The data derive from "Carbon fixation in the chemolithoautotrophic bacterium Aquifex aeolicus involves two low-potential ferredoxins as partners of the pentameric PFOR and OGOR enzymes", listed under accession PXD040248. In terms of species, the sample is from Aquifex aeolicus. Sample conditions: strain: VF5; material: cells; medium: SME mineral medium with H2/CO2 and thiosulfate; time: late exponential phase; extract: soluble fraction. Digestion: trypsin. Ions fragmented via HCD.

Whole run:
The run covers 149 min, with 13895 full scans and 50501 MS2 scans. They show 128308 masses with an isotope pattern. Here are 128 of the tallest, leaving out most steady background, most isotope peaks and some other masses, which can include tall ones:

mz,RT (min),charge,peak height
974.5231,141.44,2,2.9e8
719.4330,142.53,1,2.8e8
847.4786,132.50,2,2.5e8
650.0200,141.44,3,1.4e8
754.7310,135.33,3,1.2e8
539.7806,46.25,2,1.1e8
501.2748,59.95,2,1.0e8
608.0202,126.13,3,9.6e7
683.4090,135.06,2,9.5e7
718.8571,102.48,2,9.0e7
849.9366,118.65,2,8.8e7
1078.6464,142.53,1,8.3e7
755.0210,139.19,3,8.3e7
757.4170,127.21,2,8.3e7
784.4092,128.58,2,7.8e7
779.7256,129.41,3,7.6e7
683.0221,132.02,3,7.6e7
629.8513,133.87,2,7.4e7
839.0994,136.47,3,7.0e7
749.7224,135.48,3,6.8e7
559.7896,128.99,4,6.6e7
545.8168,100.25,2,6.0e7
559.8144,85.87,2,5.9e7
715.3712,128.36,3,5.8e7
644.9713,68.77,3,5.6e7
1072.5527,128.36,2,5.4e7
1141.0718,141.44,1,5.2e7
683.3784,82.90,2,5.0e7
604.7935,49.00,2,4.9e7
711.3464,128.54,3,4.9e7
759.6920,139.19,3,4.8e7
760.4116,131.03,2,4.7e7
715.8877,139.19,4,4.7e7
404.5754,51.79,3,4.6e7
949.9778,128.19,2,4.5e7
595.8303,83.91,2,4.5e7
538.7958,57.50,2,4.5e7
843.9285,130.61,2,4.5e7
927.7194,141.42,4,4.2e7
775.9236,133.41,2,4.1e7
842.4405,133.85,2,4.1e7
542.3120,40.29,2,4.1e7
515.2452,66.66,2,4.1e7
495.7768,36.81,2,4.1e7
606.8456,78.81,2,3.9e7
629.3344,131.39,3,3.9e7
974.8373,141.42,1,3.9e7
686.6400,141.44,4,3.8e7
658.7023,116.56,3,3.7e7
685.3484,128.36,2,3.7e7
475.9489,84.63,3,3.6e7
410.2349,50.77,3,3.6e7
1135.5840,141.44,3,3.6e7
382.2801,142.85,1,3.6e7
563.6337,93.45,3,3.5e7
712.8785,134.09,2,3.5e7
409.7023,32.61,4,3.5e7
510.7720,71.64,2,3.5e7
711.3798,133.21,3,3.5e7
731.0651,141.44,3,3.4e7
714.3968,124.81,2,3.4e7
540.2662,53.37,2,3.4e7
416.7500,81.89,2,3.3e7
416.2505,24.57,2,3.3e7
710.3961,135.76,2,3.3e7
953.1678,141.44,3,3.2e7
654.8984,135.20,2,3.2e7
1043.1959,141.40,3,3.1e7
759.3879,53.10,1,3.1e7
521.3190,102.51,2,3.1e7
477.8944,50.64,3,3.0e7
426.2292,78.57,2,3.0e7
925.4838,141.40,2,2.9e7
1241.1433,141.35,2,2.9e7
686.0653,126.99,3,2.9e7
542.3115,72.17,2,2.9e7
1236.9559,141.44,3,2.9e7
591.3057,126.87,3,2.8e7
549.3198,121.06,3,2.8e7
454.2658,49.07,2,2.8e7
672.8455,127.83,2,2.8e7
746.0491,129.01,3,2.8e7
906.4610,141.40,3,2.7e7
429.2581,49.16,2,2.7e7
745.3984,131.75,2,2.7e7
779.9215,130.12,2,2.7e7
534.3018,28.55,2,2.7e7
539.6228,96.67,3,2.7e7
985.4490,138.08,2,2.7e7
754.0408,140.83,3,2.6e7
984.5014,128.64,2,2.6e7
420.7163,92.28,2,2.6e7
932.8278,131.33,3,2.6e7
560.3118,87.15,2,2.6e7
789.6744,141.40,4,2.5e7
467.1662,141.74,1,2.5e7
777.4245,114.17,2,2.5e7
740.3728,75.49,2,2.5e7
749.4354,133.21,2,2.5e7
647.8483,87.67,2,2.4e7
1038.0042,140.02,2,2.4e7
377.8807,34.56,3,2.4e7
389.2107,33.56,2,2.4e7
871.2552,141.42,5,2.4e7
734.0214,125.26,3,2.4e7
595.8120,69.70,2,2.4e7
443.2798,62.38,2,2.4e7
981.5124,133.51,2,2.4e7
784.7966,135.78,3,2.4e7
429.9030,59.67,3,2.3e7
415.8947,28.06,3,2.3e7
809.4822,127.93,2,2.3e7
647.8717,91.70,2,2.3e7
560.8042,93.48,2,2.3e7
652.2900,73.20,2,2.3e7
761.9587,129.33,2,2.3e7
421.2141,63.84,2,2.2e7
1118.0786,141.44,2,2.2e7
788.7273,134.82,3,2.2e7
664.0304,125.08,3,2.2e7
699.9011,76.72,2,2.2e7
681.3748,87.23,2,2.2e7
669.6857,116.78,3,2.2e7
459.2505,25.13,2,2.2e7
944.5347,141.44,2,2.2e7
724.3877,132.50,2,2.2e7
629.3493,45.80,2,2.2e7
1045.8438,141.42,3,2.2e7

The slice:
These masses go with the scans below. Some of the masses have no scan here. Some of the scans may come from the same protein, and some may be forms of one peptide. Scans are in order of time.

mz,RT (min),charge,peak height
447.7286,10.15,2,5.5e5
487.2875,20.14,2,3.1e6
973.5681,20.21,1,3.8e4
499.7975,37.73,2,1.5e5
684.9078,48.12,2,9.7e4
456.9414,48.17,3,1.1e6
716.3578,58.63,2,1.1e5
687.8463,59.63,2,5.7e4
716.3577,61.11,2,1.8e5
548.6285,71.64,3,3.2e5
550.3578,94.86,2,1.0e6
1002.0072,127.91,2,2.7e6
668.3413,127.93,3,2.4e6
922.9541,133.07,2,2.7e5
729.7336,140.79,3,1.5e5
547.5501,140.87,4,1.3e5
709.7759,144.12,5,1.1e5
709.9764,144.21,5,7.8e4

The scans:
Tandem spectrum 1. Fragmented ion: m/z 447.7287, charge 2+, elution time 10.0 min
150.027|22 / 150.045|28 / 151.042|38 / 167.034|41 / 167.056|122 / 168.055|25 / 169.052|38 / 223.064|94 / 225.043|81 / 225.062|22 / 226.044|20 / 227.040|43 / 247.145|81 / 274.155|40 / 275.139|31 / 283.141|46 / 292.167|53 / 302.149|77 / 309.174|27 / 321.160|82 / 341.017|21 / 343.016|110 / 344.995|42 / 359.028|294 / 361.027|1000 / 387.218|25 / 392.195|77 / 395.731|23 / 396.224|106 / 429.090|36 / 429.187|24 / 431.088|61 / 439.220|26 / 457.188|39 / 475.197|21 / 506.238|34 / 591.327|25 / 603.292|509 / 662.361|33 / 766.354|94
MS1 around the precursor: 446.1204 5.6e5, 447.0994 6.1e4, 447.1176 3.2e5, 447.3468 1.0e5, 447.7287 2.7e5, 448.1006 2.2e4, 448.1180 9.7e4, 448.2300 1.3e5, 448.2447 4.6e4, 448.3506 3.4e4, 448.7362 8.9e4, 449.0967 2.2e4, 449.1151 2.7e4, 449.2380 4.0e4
What each peak is: y2 +C(pam)K at 321.160, y3 +A at 392.195, y4 +N at 506.238, y5 +P at 603.292, y5²⁺ at 302.149, y6 +Y at 766.354, b2 +KY at 292.167, b2-H2O at 274.155, b2-NH3 at 275.139, precursor-NH3²⁺ at 439.220, int. PNA at 283.141, int. PNAC(pam) at 457.188
Best match: KYPNAC(pam)K
Estimated confidence: moderate

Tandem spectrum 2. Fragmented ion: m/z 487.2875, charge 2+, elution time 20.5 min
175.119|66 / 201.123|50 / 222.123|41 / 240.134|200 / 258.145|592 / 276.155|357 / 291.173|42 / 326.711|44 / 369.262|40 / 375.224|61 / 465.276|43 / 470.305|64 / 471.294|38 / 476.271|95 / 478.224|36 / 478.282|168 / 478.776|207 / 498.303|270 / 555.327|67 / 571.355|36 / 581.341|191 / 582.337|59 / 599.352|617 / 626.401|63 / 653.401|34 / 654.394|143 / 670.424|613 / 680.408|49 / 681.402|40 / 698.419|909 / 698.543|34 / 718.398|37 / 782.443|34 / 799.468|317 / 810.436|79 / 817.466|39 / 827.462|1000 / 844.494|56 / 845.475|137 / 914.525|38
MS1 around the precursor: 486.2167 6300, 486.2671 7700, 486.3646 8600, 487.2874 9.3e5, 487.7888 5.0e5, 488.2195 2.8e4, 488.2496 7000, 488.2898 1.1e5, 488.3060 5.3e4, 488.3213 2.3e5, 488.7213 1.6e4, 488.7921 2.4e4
What each peak is: y2 +EK at 276.155, y3 +V at 375.224, y4 +T at 476.271, y6 +LE at 718.398, y7 +V at 817.466, b3 +RVL at 369.262, b4 +E at 498.303, b5 +T at 599.352, b6 +V at 698.419, b7 +E at 827.462, y2-H2O at 258.145, b5-H2O at 581.341, b5-H2O²⁺ at 291.173, b6-H2O at 680.408, b7-NH3 at 810.436, a4 at 470.305, a5 at 571.355, a6 at 670.424, a7 at 799.468, precursor-H2O²⁺ at 478.282, precursor-NH3²⁺ at 478.776, int. TV at 201.123
Best match: RVLETVEK
Estimated confidence: very high

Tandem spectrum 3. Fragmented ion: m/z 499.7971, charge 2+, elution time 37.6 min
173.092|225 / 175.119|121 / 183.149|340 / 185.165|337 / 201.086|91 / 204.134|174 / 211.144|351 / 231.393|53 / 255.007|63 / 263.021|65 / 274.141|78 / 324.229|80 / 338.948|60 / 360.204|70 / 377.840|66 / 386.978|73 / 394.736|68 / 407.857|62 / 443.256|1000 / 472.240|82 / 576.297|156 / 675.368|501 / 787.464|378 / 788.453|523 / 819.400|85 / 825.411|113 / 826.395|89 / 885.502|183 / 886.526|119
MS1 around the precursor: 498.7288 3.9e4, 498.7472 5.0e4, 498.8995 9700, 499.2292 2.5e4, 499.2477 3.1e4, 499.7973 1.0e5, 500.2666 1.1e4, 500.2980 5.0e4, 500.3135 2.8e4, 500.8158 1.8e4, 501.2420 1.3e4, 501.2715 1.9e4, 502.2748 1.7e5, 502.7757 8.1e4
What each peak is: y2 +GK at 204.134, y5 +DKE at 576.297, y6 +V at 675.368, y7 +I at 788.453, y8 +P at 885.502, y8²⁺ at 443.256, b2 +LP at 211.144, b3 +I at 324.229, a2 at 183.149, int. VDKE at 472.240
Best match: LPIVDKEGK
Estimated confidence: very high

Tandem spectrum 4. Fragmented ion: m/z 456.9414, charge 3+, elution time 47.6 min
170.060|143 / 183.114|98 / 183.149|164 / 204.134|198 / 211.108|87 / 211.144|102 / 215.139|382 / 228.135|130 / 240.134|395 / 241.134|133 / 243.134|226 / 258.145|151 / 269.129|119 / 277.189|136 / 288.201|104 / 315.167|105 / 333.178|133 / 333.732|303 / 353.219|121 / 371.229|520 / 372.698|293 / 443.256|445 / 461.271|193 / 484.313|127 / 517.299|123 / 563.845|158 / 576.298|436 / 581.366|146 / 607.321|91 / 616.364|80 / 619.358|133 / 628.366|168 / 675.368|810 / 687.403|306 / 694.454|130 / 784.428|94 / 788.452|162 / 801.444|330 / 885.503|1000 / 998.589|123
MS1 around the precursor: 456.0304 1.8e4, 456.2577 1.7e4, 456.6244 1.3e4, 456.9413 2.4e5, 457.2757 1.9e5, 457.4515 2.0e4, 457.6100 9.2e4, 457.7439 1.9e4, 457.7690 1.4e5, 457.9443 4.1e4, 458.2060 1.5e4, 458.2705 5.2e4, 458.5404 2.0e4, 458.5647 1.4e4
Compared with scan 3, this peptide measures about 370.22 Da heavier. Shared peaks include that scan's y2, y5, y6, y7, y8 and y8²⁺. Moved by the same mass: that scan's b2 to 581.366 (b5 here), b3 to 694.454 (b6 here).
What each peak is: y2 +GK at 204.134, y3 +E at 333.178, y4 +K at 461.271, y5 +D at 576.298, y6 +V at 675.368, y7 +I at 788.452, y8 +P at 885.503, y8²⁺ at 443.256, y9 +L at 998.589, y10²⁺ +K at 563.845, y11²⁺ +E at 628.366, b2 +IE at 243.134, b3 +K at 371.229, b4 +L at 484.313, b5 +P at 581.366, b6 +I at 694.454, y3-H2O at 315.167, y11-H2O²⁺ at 619.358, b3-H2O at 353.219, a2 at 215.139, int. LP-CO at 183.149, int. LP at 211.144, int. EK-H2O at 240.134, int. EK at 258.145
Best match: IEKLPIVDKEGK
Estimated confidence: very high

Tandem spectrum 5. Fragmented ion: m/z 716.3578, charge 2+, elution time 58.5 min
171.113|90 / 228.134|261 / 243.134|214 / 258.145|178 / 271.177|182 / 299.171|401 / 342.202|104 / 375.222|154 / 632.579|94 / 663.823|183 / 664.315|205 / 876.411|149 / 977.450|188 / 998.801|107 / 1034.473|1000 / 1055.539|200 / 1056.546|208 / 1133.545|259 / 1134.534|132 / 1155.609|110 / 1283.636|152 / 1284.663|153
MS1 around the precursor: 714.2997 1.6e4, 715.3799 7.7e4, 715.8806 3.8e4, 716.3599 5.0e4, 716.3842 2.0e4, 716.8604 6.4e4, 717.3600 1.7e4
What each peak is: y7 at 876.411, y8 +T at 977.450, y9 +G at 1034.473, y10 +V at 1133.545, b3 +VGA at 228.134, b4 +A at 299.171, a4 at 271.177, int. AV at 171.113, int. VGT at 258.145
Best match: VGAAVGTGEETLD(cam)R
Estimated confidence: very low
Runners-up: VGAAVGTGEE(cam)TLDR (very low); VGAAVGTGE(cam)ETLDR (very low)

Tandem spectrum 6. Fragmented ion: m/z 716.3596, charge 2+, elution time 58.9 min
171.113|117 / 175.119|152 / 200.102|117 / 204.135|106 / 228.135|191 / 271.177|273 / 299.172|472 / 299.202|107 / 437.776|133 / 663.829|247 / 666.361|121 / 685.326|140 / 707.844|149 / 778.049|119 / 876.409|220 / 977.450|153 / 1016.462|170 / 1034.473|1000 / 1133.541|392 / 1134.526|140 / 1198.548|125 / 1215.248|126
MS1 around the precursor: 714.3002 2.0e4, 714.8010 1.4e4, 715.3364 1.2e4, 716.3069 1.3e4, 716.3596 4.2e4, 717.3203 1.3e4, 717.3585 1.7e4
What each peak is: y1 +R at 175.119, y7 at 876.409, y8 +T at 977.450, y9 +G at 1034.473, y10 +V at 1133.541, b3 +VGA at 228.135, b4 +A at 299.172, y9-H2O at 1016.462, a4 at 271.177, precursor-NH3²⁺ at 707.844, int. AV at 171.113, int. GAA at 200.102
Best match: VGAAVGTGEETLD(cam)R
Estimated confidence: very low
Runners-up: VGAAVGTGEE(cam)TLDR (very low); VGAAVGTGE(cam)ETLDR (very low)

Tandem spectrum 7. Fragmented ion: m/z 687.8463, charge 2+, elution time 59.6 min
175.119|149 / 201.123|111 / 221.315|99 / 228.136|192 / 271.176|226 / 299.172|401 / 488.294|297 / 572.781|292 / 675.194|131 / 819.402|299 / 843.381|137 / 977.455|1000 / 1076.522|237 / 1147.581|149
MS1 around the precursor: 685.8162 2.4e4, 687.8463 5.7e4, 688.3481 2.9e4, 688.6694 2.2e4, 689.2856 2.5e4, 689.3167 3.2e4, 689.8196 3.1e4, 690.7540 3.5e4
What each peak is: y1 +R at 175.119, y9 at 977.455, y10 +V at 1076.522, b3 +VGA at 228.136, b4 +A at 299.172, a4 at 271.176
Best match: VGAAVGTGEETLDR
Estimated confidence: high

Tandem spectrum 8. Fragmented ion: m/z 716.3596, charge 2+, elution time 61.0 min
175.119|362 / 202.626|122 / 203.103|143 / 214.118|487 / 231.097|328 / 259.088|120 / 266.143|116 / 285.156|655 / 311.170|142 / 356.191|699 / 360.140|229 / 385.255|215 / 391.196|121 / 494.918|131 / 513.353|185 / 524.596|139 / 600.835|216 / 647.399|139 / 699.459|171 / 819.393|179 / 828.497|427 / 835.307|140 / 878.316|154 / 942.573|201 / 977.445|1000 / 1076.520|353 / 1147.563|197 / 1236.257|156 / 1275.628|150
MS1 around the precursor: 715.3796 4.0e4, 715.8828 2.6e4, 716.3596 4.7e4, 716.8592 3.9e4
Relative to scan 7, this peptide measures about 57.03 Da heavier. Recurring here: that scan's y1, y9 and y10. Moved by the same mass: that scan's b3 to 285.156, b4 to 356.191.
What each peak is: y1 +R at 175.119, y7 at 819.393, y9 +GT at 977.445, y10 +V at 1076.520, y11 +A at 1147.563, y13 +GA at 1275.628, b2 +(cam)-VG at 214.118, b3 +A at 285.156, b4 +A at 356.191, int. ET-CO at 203.103, int. ET at 231.097, int. EET at 360.140
Best match: (cam)-VGAAVGTGEETLDR
Estimated confidence: high

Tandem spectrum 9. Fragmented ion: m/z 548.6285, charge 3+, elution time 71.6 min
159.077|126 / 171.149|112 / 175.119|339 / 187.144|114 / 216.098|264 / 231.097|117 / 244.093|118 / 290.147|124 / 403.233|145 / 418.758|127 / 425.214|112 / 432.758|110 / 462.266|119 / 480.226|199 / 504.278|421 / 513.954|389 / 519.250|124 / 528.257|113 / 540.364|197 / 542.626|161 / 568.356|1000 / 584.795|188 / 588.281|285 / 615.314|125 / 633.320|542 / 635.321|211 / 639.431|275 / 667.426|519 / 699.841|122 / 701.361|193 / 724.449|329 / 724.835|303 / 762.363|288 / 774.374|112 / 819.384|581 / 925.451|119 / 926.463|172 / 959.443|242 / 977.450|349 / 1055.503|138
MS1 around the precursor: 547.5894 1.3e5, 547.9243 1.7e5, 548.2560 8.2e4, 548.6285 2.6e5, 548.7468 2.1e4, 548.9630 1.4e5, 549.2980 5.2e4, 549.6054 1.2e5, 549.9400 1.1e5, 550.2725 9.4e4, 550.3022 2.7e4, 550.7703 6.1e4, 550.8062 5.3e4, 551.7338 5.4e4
Against scan 8, the neutral mass is about 212.16 Da heavier. The peaks in common include that scan's y1, y7 and y9. Moved by the same mass: that scan's b4 to 568.356 (b6 here).
What each peak is: y1 +R at 175.119, y2 +D at 290.147, y3 +L at 403.233, y4 +T at 504.278, y5 +E at 633.320, y6 +E at 762.363, y7 +G at 819.384, y9 +GT at 977.450, b6 at 568.356, b7 +V at 667.426, b8 +G at 724.449, y5-H2O at 615.314, y9-H2O at 959.443, y9-H2O²⁺ at 480.226, b10-H2O²⁺ at 432.758, a6 at 540.364, a7 at 639.431, precursor-H2O³⁺ at 542.626, int. GT at 159.077, int. GTG at 216.098, int. ET at 231.097
Best match: LRVGAAVGTGEETLDR
Estimated confidence: very high

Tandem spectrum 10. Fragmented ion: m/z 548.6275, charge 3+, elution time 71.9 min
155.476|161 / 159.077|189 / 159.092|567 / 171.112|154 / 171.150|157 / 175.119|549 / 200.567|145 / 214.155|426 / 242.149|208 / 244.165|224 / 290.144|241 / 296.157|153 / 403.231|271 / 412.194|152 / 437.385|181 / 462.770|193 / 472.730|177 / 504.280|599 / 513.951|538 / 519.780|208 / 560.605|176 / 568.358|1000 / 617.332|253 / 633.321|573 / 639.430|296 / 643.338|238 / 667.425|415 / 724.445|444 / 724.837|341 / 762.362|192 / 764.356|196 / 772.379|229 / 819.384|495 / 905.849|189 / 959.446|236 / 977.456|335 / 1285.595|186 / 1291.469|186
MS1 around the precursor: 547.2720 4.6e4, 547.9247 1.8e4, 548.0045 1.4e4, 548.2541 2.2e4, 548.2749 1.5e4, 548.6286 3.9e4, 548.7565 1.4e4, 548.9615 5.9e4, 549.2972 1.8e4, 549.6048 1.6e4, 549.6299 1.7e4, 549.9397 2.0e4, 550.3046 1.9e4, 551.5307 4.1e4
Same precursor as scan 9 and at about the same time. The peaks in common include scan 9's y1, y2, y3, y4, y5, y6, y7 and y9.
What each peak is: y1 +R at 175.119, y2 +D at 290.144, y3 +L at 403.231, y4 +T at 504.280, y5 +E at 633.321, y6 +E at 762.362, y7 +G at 819.384, y9 +GT at 977.456, b6 at 568.358, b7 +V at 667.425, b8 +G at 724.445, y9-H2O at 959.446, a7 at 639.430, int. GT at 159.077, int. AV at 171.112, int. AAV at 242.149
Best match: LRVGAAVGTGEETLDR
Estimated confidence: very high

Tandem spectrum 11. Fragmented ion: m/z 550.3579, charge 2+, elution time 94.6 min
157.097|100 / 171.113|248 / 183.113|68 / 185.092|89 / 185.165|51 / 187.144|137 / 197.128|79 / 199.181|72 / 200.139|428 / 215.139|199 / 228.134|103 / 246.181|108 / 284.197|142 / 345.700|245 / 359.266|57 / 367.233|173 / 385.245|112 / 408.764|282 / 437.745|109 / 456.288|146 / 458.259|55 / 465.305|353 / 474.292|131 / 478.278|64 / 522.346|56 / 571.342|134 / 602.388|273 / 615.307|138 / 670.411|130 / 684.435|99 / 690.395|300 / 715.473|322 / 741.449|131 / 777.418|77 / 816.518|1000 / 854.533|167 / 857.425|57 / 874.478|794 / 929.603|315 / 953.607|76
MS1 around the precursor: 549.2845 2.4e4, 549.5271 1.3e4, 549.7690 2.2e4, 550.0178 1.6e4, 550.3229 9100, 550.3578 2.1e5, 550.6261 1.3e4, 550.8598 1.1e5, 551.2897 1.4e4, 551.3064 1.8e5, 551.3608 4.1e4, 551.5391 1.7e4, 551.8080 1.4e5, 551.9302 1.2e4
What each peak is: y2 +VK at 246.181, y3 +I at 359.266, y4 +D at 474.292, y5 +K at 602.388, y6 +I at 715.473, y7 +T at 816.518, y7²⁺ at 408.764, y8 +I at 929.603, y8²⁺ at 465.305, b2 +GL at 171.113, b3 +I at 284.197, b4 +T at 385.245, b7 +IKD at 741.449, b8 +I at 854.533, b9 +V at 953.607, b4-H2O at 367.233, int. IT-CO at 187.144, int. IT-H2O at 197.128, int. IT at 215.139, int. TIKD at 458.259
Best match: GLITIKDIVK
Estimated confidence: very high

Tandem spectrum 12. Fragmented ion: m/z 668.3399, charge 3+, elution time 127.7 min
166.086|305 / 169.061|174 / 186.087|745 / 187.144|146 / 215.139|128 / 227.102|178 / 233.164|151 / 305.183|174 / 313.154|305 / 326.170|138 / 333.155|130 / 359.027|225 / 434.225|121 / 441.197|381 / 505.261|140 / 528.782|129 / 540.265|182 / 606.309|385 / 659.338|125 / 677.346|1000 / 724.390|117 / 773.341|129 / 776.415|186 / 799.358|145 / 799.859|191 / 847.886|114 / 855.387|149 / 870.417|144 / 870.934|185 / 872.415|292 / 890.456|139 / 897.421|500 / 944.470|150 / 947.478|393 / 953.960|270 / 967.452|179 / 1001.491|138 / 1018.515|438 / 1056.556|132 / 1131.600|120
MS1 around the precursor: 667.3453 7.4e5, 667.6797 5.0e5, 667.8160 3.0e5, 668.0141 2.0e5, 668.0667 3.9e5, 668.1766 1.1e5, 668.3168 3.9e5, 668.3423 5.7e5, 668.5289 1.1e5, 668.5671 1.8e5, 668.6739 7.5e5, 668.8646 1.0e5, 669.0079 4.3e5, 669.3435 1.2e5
What each peak is: y3 +GTK at 305.183, y4 +E at 434.225, y5 +A at 505.261, y6 +T at 606.309, y7 +A at 677.346, y8 +V at 776.415, y9 +N at 890.456, y10 +G at 947.478, y11 +A at 1018.515, y12 +I at 1131.600, b2 +AN at 186.087, b3 +F at 333.155, b7 at 773.341, b8 +V at 872.415, y7-H2O at 659.338, y11-NH3 at 1001.491, b2-NH3 at 169.061, b8-NH3 at 855.387, int. PE at 227.102, int. PEV at 326.170, int. PEVD at 441.197, int. PEVDV at 540.265
Best match: ANFPEVDVIAGNVATAEGTK
Estimated confidence: very high

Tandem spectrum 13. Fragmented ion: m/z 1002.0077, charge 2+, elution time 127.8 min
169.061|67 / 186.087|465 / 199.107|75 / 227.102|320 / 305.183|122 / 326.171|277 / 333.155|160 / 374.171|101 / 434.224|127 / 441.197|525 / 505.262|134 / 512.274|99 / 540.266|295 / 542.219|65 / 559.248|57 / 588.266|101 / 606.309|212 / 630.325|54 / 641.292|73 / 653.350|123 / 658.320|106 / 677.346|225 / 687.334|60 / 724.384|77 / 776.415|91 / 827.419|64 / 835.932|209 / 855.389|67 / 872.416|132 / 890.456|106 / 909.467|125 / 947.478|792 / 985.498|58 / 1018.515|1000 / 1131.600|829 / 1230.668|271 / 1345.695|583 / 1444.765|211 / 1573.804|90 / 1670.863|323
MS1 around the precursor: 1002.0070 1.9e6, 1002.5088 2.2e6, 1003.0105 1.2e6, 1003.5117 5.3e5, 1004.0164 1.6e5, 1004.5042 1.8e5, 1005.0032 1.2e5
Same neutral mass as scan 12, in a different charge state and at about the same time. The peaks in common include scan 12's y5, y6, y7, y8, y9, y10, y11 and y12.
What each peak is: y3 +GTK at 305.183, y4 +E at 434.224, y5 +A at 505.262, y6 +T at 606.309, y7 +A at 677.346, y8 +V at 776.415, y9 +N at 890.456, y10 +G at 947.478, y11 +A at 1018.515, y12 +I at 1131.600, y13 +V at 1230.668, y14 +D at 1345.695, y15 +V at 1444.765, y16 +E at 1573.804, y17 +P at 1670.863, y17²⁺ at 835.932, y18²⁺ +F at 909.467, b2 +AN at 186.087, b3 +F at 333.155, b5 +PE at 559.248, b6 +V at 658.320, b8 +DV at 872.416, b9 +I at 985.498, y17-NH3²⁺ at 827.419, b2-NH3 at 169.061, b5-NH3 at 542.219, b6-NH3 at 641.292, b8-NH3 at 855.389, a6 at 630.325, int. PE-CO at 199.107, int. PE at 227.102, int. PEV at 326.171, int. FPE at 374.171, int. PEVD at 441.197, int. PEVDV at 540.266, int. PEVDVI at 653.350
Best match: ANFPEVDVIAGNVATAEGTK
Estimated confidence: very high

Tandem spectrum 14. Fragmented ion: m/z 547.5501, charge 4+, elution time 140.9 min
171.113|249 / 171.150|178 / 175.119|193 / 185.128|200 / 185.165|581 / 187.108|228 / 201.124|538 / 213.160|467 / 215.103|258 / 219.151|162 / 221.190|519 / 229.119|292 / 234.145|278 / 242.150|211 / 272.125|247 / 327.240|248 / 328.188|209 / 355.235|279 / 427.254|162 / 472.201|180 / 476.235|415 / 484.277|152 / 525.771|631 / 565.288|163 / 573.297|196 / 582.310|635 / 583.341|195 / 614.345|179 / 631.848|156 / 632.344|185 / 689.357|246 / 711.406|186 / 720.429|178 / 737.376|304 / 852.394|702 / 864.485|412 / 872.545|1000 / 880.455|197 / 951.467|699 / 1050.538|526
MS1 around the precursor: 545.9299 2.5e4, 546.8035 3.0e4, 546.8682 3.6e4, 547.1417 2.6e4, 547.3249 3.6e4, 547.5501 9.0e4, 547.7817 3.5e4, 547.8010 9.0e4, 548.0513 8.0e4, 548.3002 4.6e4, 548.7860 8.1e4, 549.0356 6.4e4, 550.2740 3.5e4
What each peak is: y2 +SK at 234.145, y5 +HGH at 565.288, y7 +TA at 737.376, y8 +D at 852.394, y9 +V at 951.467, y9²⁺ at 476.235, y10 +V at 1050.538, y10²⁺ at 525.771, y11²⁺ +I at 582.310, y12²⁺ +V at 631.848, y13²⁺ +D at 689.357, b2 +VA at 171.113, b3 +A at 242.150, b4 +L at 355.235, b6 +VE at 583.341, b8 +AG at 711.406, a4 at 327.240, int. AL at 185.128, int. LV-CO at 185.165, int. VD-CO at 187.108, int. VE-CO at 201.124, int. LV at 213.160, int. VD at 215.103, int. VE at 229.119, int. GVD at 272.125, int. DVI at 328.188, int. VDVI at 427.254
Best match: VAALVEAGVDVIVVDTAHGHSK
Estimated confidence: very high

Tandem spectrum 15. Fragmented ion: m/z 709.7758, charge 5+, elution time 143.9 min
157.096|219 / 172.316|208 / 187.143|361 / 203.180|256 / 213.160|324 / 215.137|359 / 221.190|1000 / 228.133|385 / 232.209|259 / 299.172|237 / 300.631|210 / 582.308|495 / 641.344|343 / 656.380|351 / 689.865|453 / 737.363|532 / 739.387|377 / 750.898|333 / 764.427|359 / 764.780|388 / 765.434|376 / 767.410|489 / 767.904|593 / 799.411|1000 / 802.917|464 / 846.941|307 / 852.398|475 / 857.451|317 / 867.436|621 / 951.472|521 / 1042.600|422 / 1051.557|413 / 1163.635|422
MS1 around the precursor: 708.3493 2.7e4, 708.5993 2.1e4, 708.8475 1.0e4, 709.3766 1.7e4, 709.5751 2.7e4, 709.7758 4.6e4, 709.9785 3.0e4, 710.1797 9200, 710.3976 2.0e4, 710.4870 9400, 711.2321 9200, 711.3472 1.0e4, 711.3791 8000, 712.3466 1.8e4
What each peak is: y7 at 737.363, y8 +D at 852.398, y9 +V at 951.472, y11 +IV at 1163.635, y11²⁺ at 582.308, y15²⁺ at 767.410, y16²⁺ +A at 802.917, y17²⁺ +E at 867.436, b2 +VG at 157.096, b3 +A at 228.133, b4 +A at 299.172, b17²⁺ at 799.411, b18-H2O²⁺ at 846.941, int. TL-CO at 187.143, int. LV at 213.160, int. TL at 215.137
Best match: VGAAVGTGEETLDRVAALVEAGVDVIVVDTAHGHSK isolated at M+2
Estimated confidence: high

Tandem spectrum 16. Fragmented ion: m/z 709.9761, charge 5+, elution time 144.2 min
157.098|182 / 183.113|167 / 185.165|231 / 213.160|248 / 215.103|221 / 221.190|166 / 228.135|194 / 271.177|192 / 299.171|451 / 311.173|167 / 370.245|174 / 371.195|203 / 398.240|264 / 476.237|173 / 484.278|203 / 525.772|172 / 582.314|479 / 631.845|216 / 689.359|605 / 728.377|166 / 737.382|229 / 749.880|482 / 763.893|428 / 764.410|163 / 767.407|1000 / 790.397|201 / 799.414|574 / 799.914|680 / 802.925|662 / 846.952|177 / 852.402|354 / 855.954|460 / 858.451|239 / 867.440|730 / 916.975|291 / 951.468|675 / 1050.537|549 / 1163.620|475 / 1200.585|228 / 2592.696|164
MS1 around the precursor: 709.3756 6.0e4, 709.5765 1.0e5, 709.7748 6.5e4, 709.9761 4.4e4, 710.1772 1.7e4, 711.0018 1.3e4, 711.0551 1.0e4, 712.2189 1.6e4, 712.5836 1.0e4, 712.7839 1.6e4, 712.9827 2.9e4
What each peak is: y8 at 852.402, y9 +V at 951.468, y9²⁺ at 476.237, y10 +V at 1050.537, y10²⁺ at 525.772, y11 +I at 1163.620, y11²⁺ at 582.314, y12²⁺ +V at 631.845, y13²⁺ +D at 689.359, y15²⁺ +GV at 767.407, y16²⁺ +A at 802.925, y17²⁺ +E at 867.440, y18²⁺ +V at 916.975, b2 +VG at 157.098, b3 +A at 228.135, b4 +A at 299.171, b5 +V at 398.240, b13 at 1200.585, b15²⁺ +RV at 728.377, b16²⁺ +A at 763.893, b17²⁺ +A at 799.414, b18²⁺ +L at 855.954, b18-H2O²⁺ at 846.952, a4 at 271.177, a5 at 370.245, int. LV-CO at 185.165, int. LV at 213.160, int. VD at 215.103, int. GVDV at 371.195, b17²⁺ iso1 at 799.914
Best match: VGAAVGTGEETLDRVAALVEAGVDVIVVDTAHGHSK isolated at M+3
Estimated confidence: very high

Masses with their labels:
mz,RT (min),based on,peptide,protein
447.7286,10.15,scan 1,KYPNAC(pam)K (uncertain),"guaB, if the peptide is right"
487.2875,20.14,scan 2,RVLETVEK,guaB
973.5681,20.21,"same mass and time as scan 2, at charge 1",RVLETVEK,guaB
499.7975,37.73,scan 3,LPIVDKEGK,guaB
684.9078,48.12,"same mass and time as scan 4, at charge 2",IEKLPIVDKEGK,guaB
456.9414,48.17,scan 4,IEKLPIVDKEGK,guaB
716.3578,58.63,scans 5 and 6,VGAAVGTGEETLD(cam)R (only a guess),"guaB, if the peptide is right"
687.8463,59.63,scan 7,VGAAVGTGEETLDR,guaB
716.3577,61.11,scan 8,(cam)-VGAAVGTGEETLDR,guaB
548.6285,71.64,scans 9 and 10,LRVGAAVGTGEETLDR,guaB
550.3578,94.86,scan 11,GLITIKDIVK,guaB
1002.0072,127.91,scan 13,ANFPEVDVIAGNVATAEGTK,guaB
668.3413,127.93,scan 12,ANFPEVDVIAGNVATAEGTK,guaB
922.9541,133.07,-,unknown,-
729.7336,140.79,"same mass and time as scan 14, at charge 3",VAALVEAGVDVIVVDTAHGHSK,guaB
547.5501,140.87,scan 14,VAALVEAGVDVIVVDTAHGHSK,guaB
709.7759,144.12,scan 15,VGAAVGTGEETLDRVAALVEAGVDVIVVDTAHGHSK isolated at M+2,guaB
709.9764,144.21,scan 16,VGAAVGTGEETLDRVAALVEAGVDVIVVDTAHGHSK isolated at M+3,guaB

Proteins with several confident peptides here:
- Scans 2, 3, 4, 7, 8, 9, 10, 11, 12, 13, 14, 15 and 16: 9 peptides of Inosine-5'-monophosphate dehydrogenase (guaB, O67820). These scans cover residues 184-195, 198-207, 222-267 and 270-289 of its 490 residues. Scans 1, 5 and 6 may belong here too.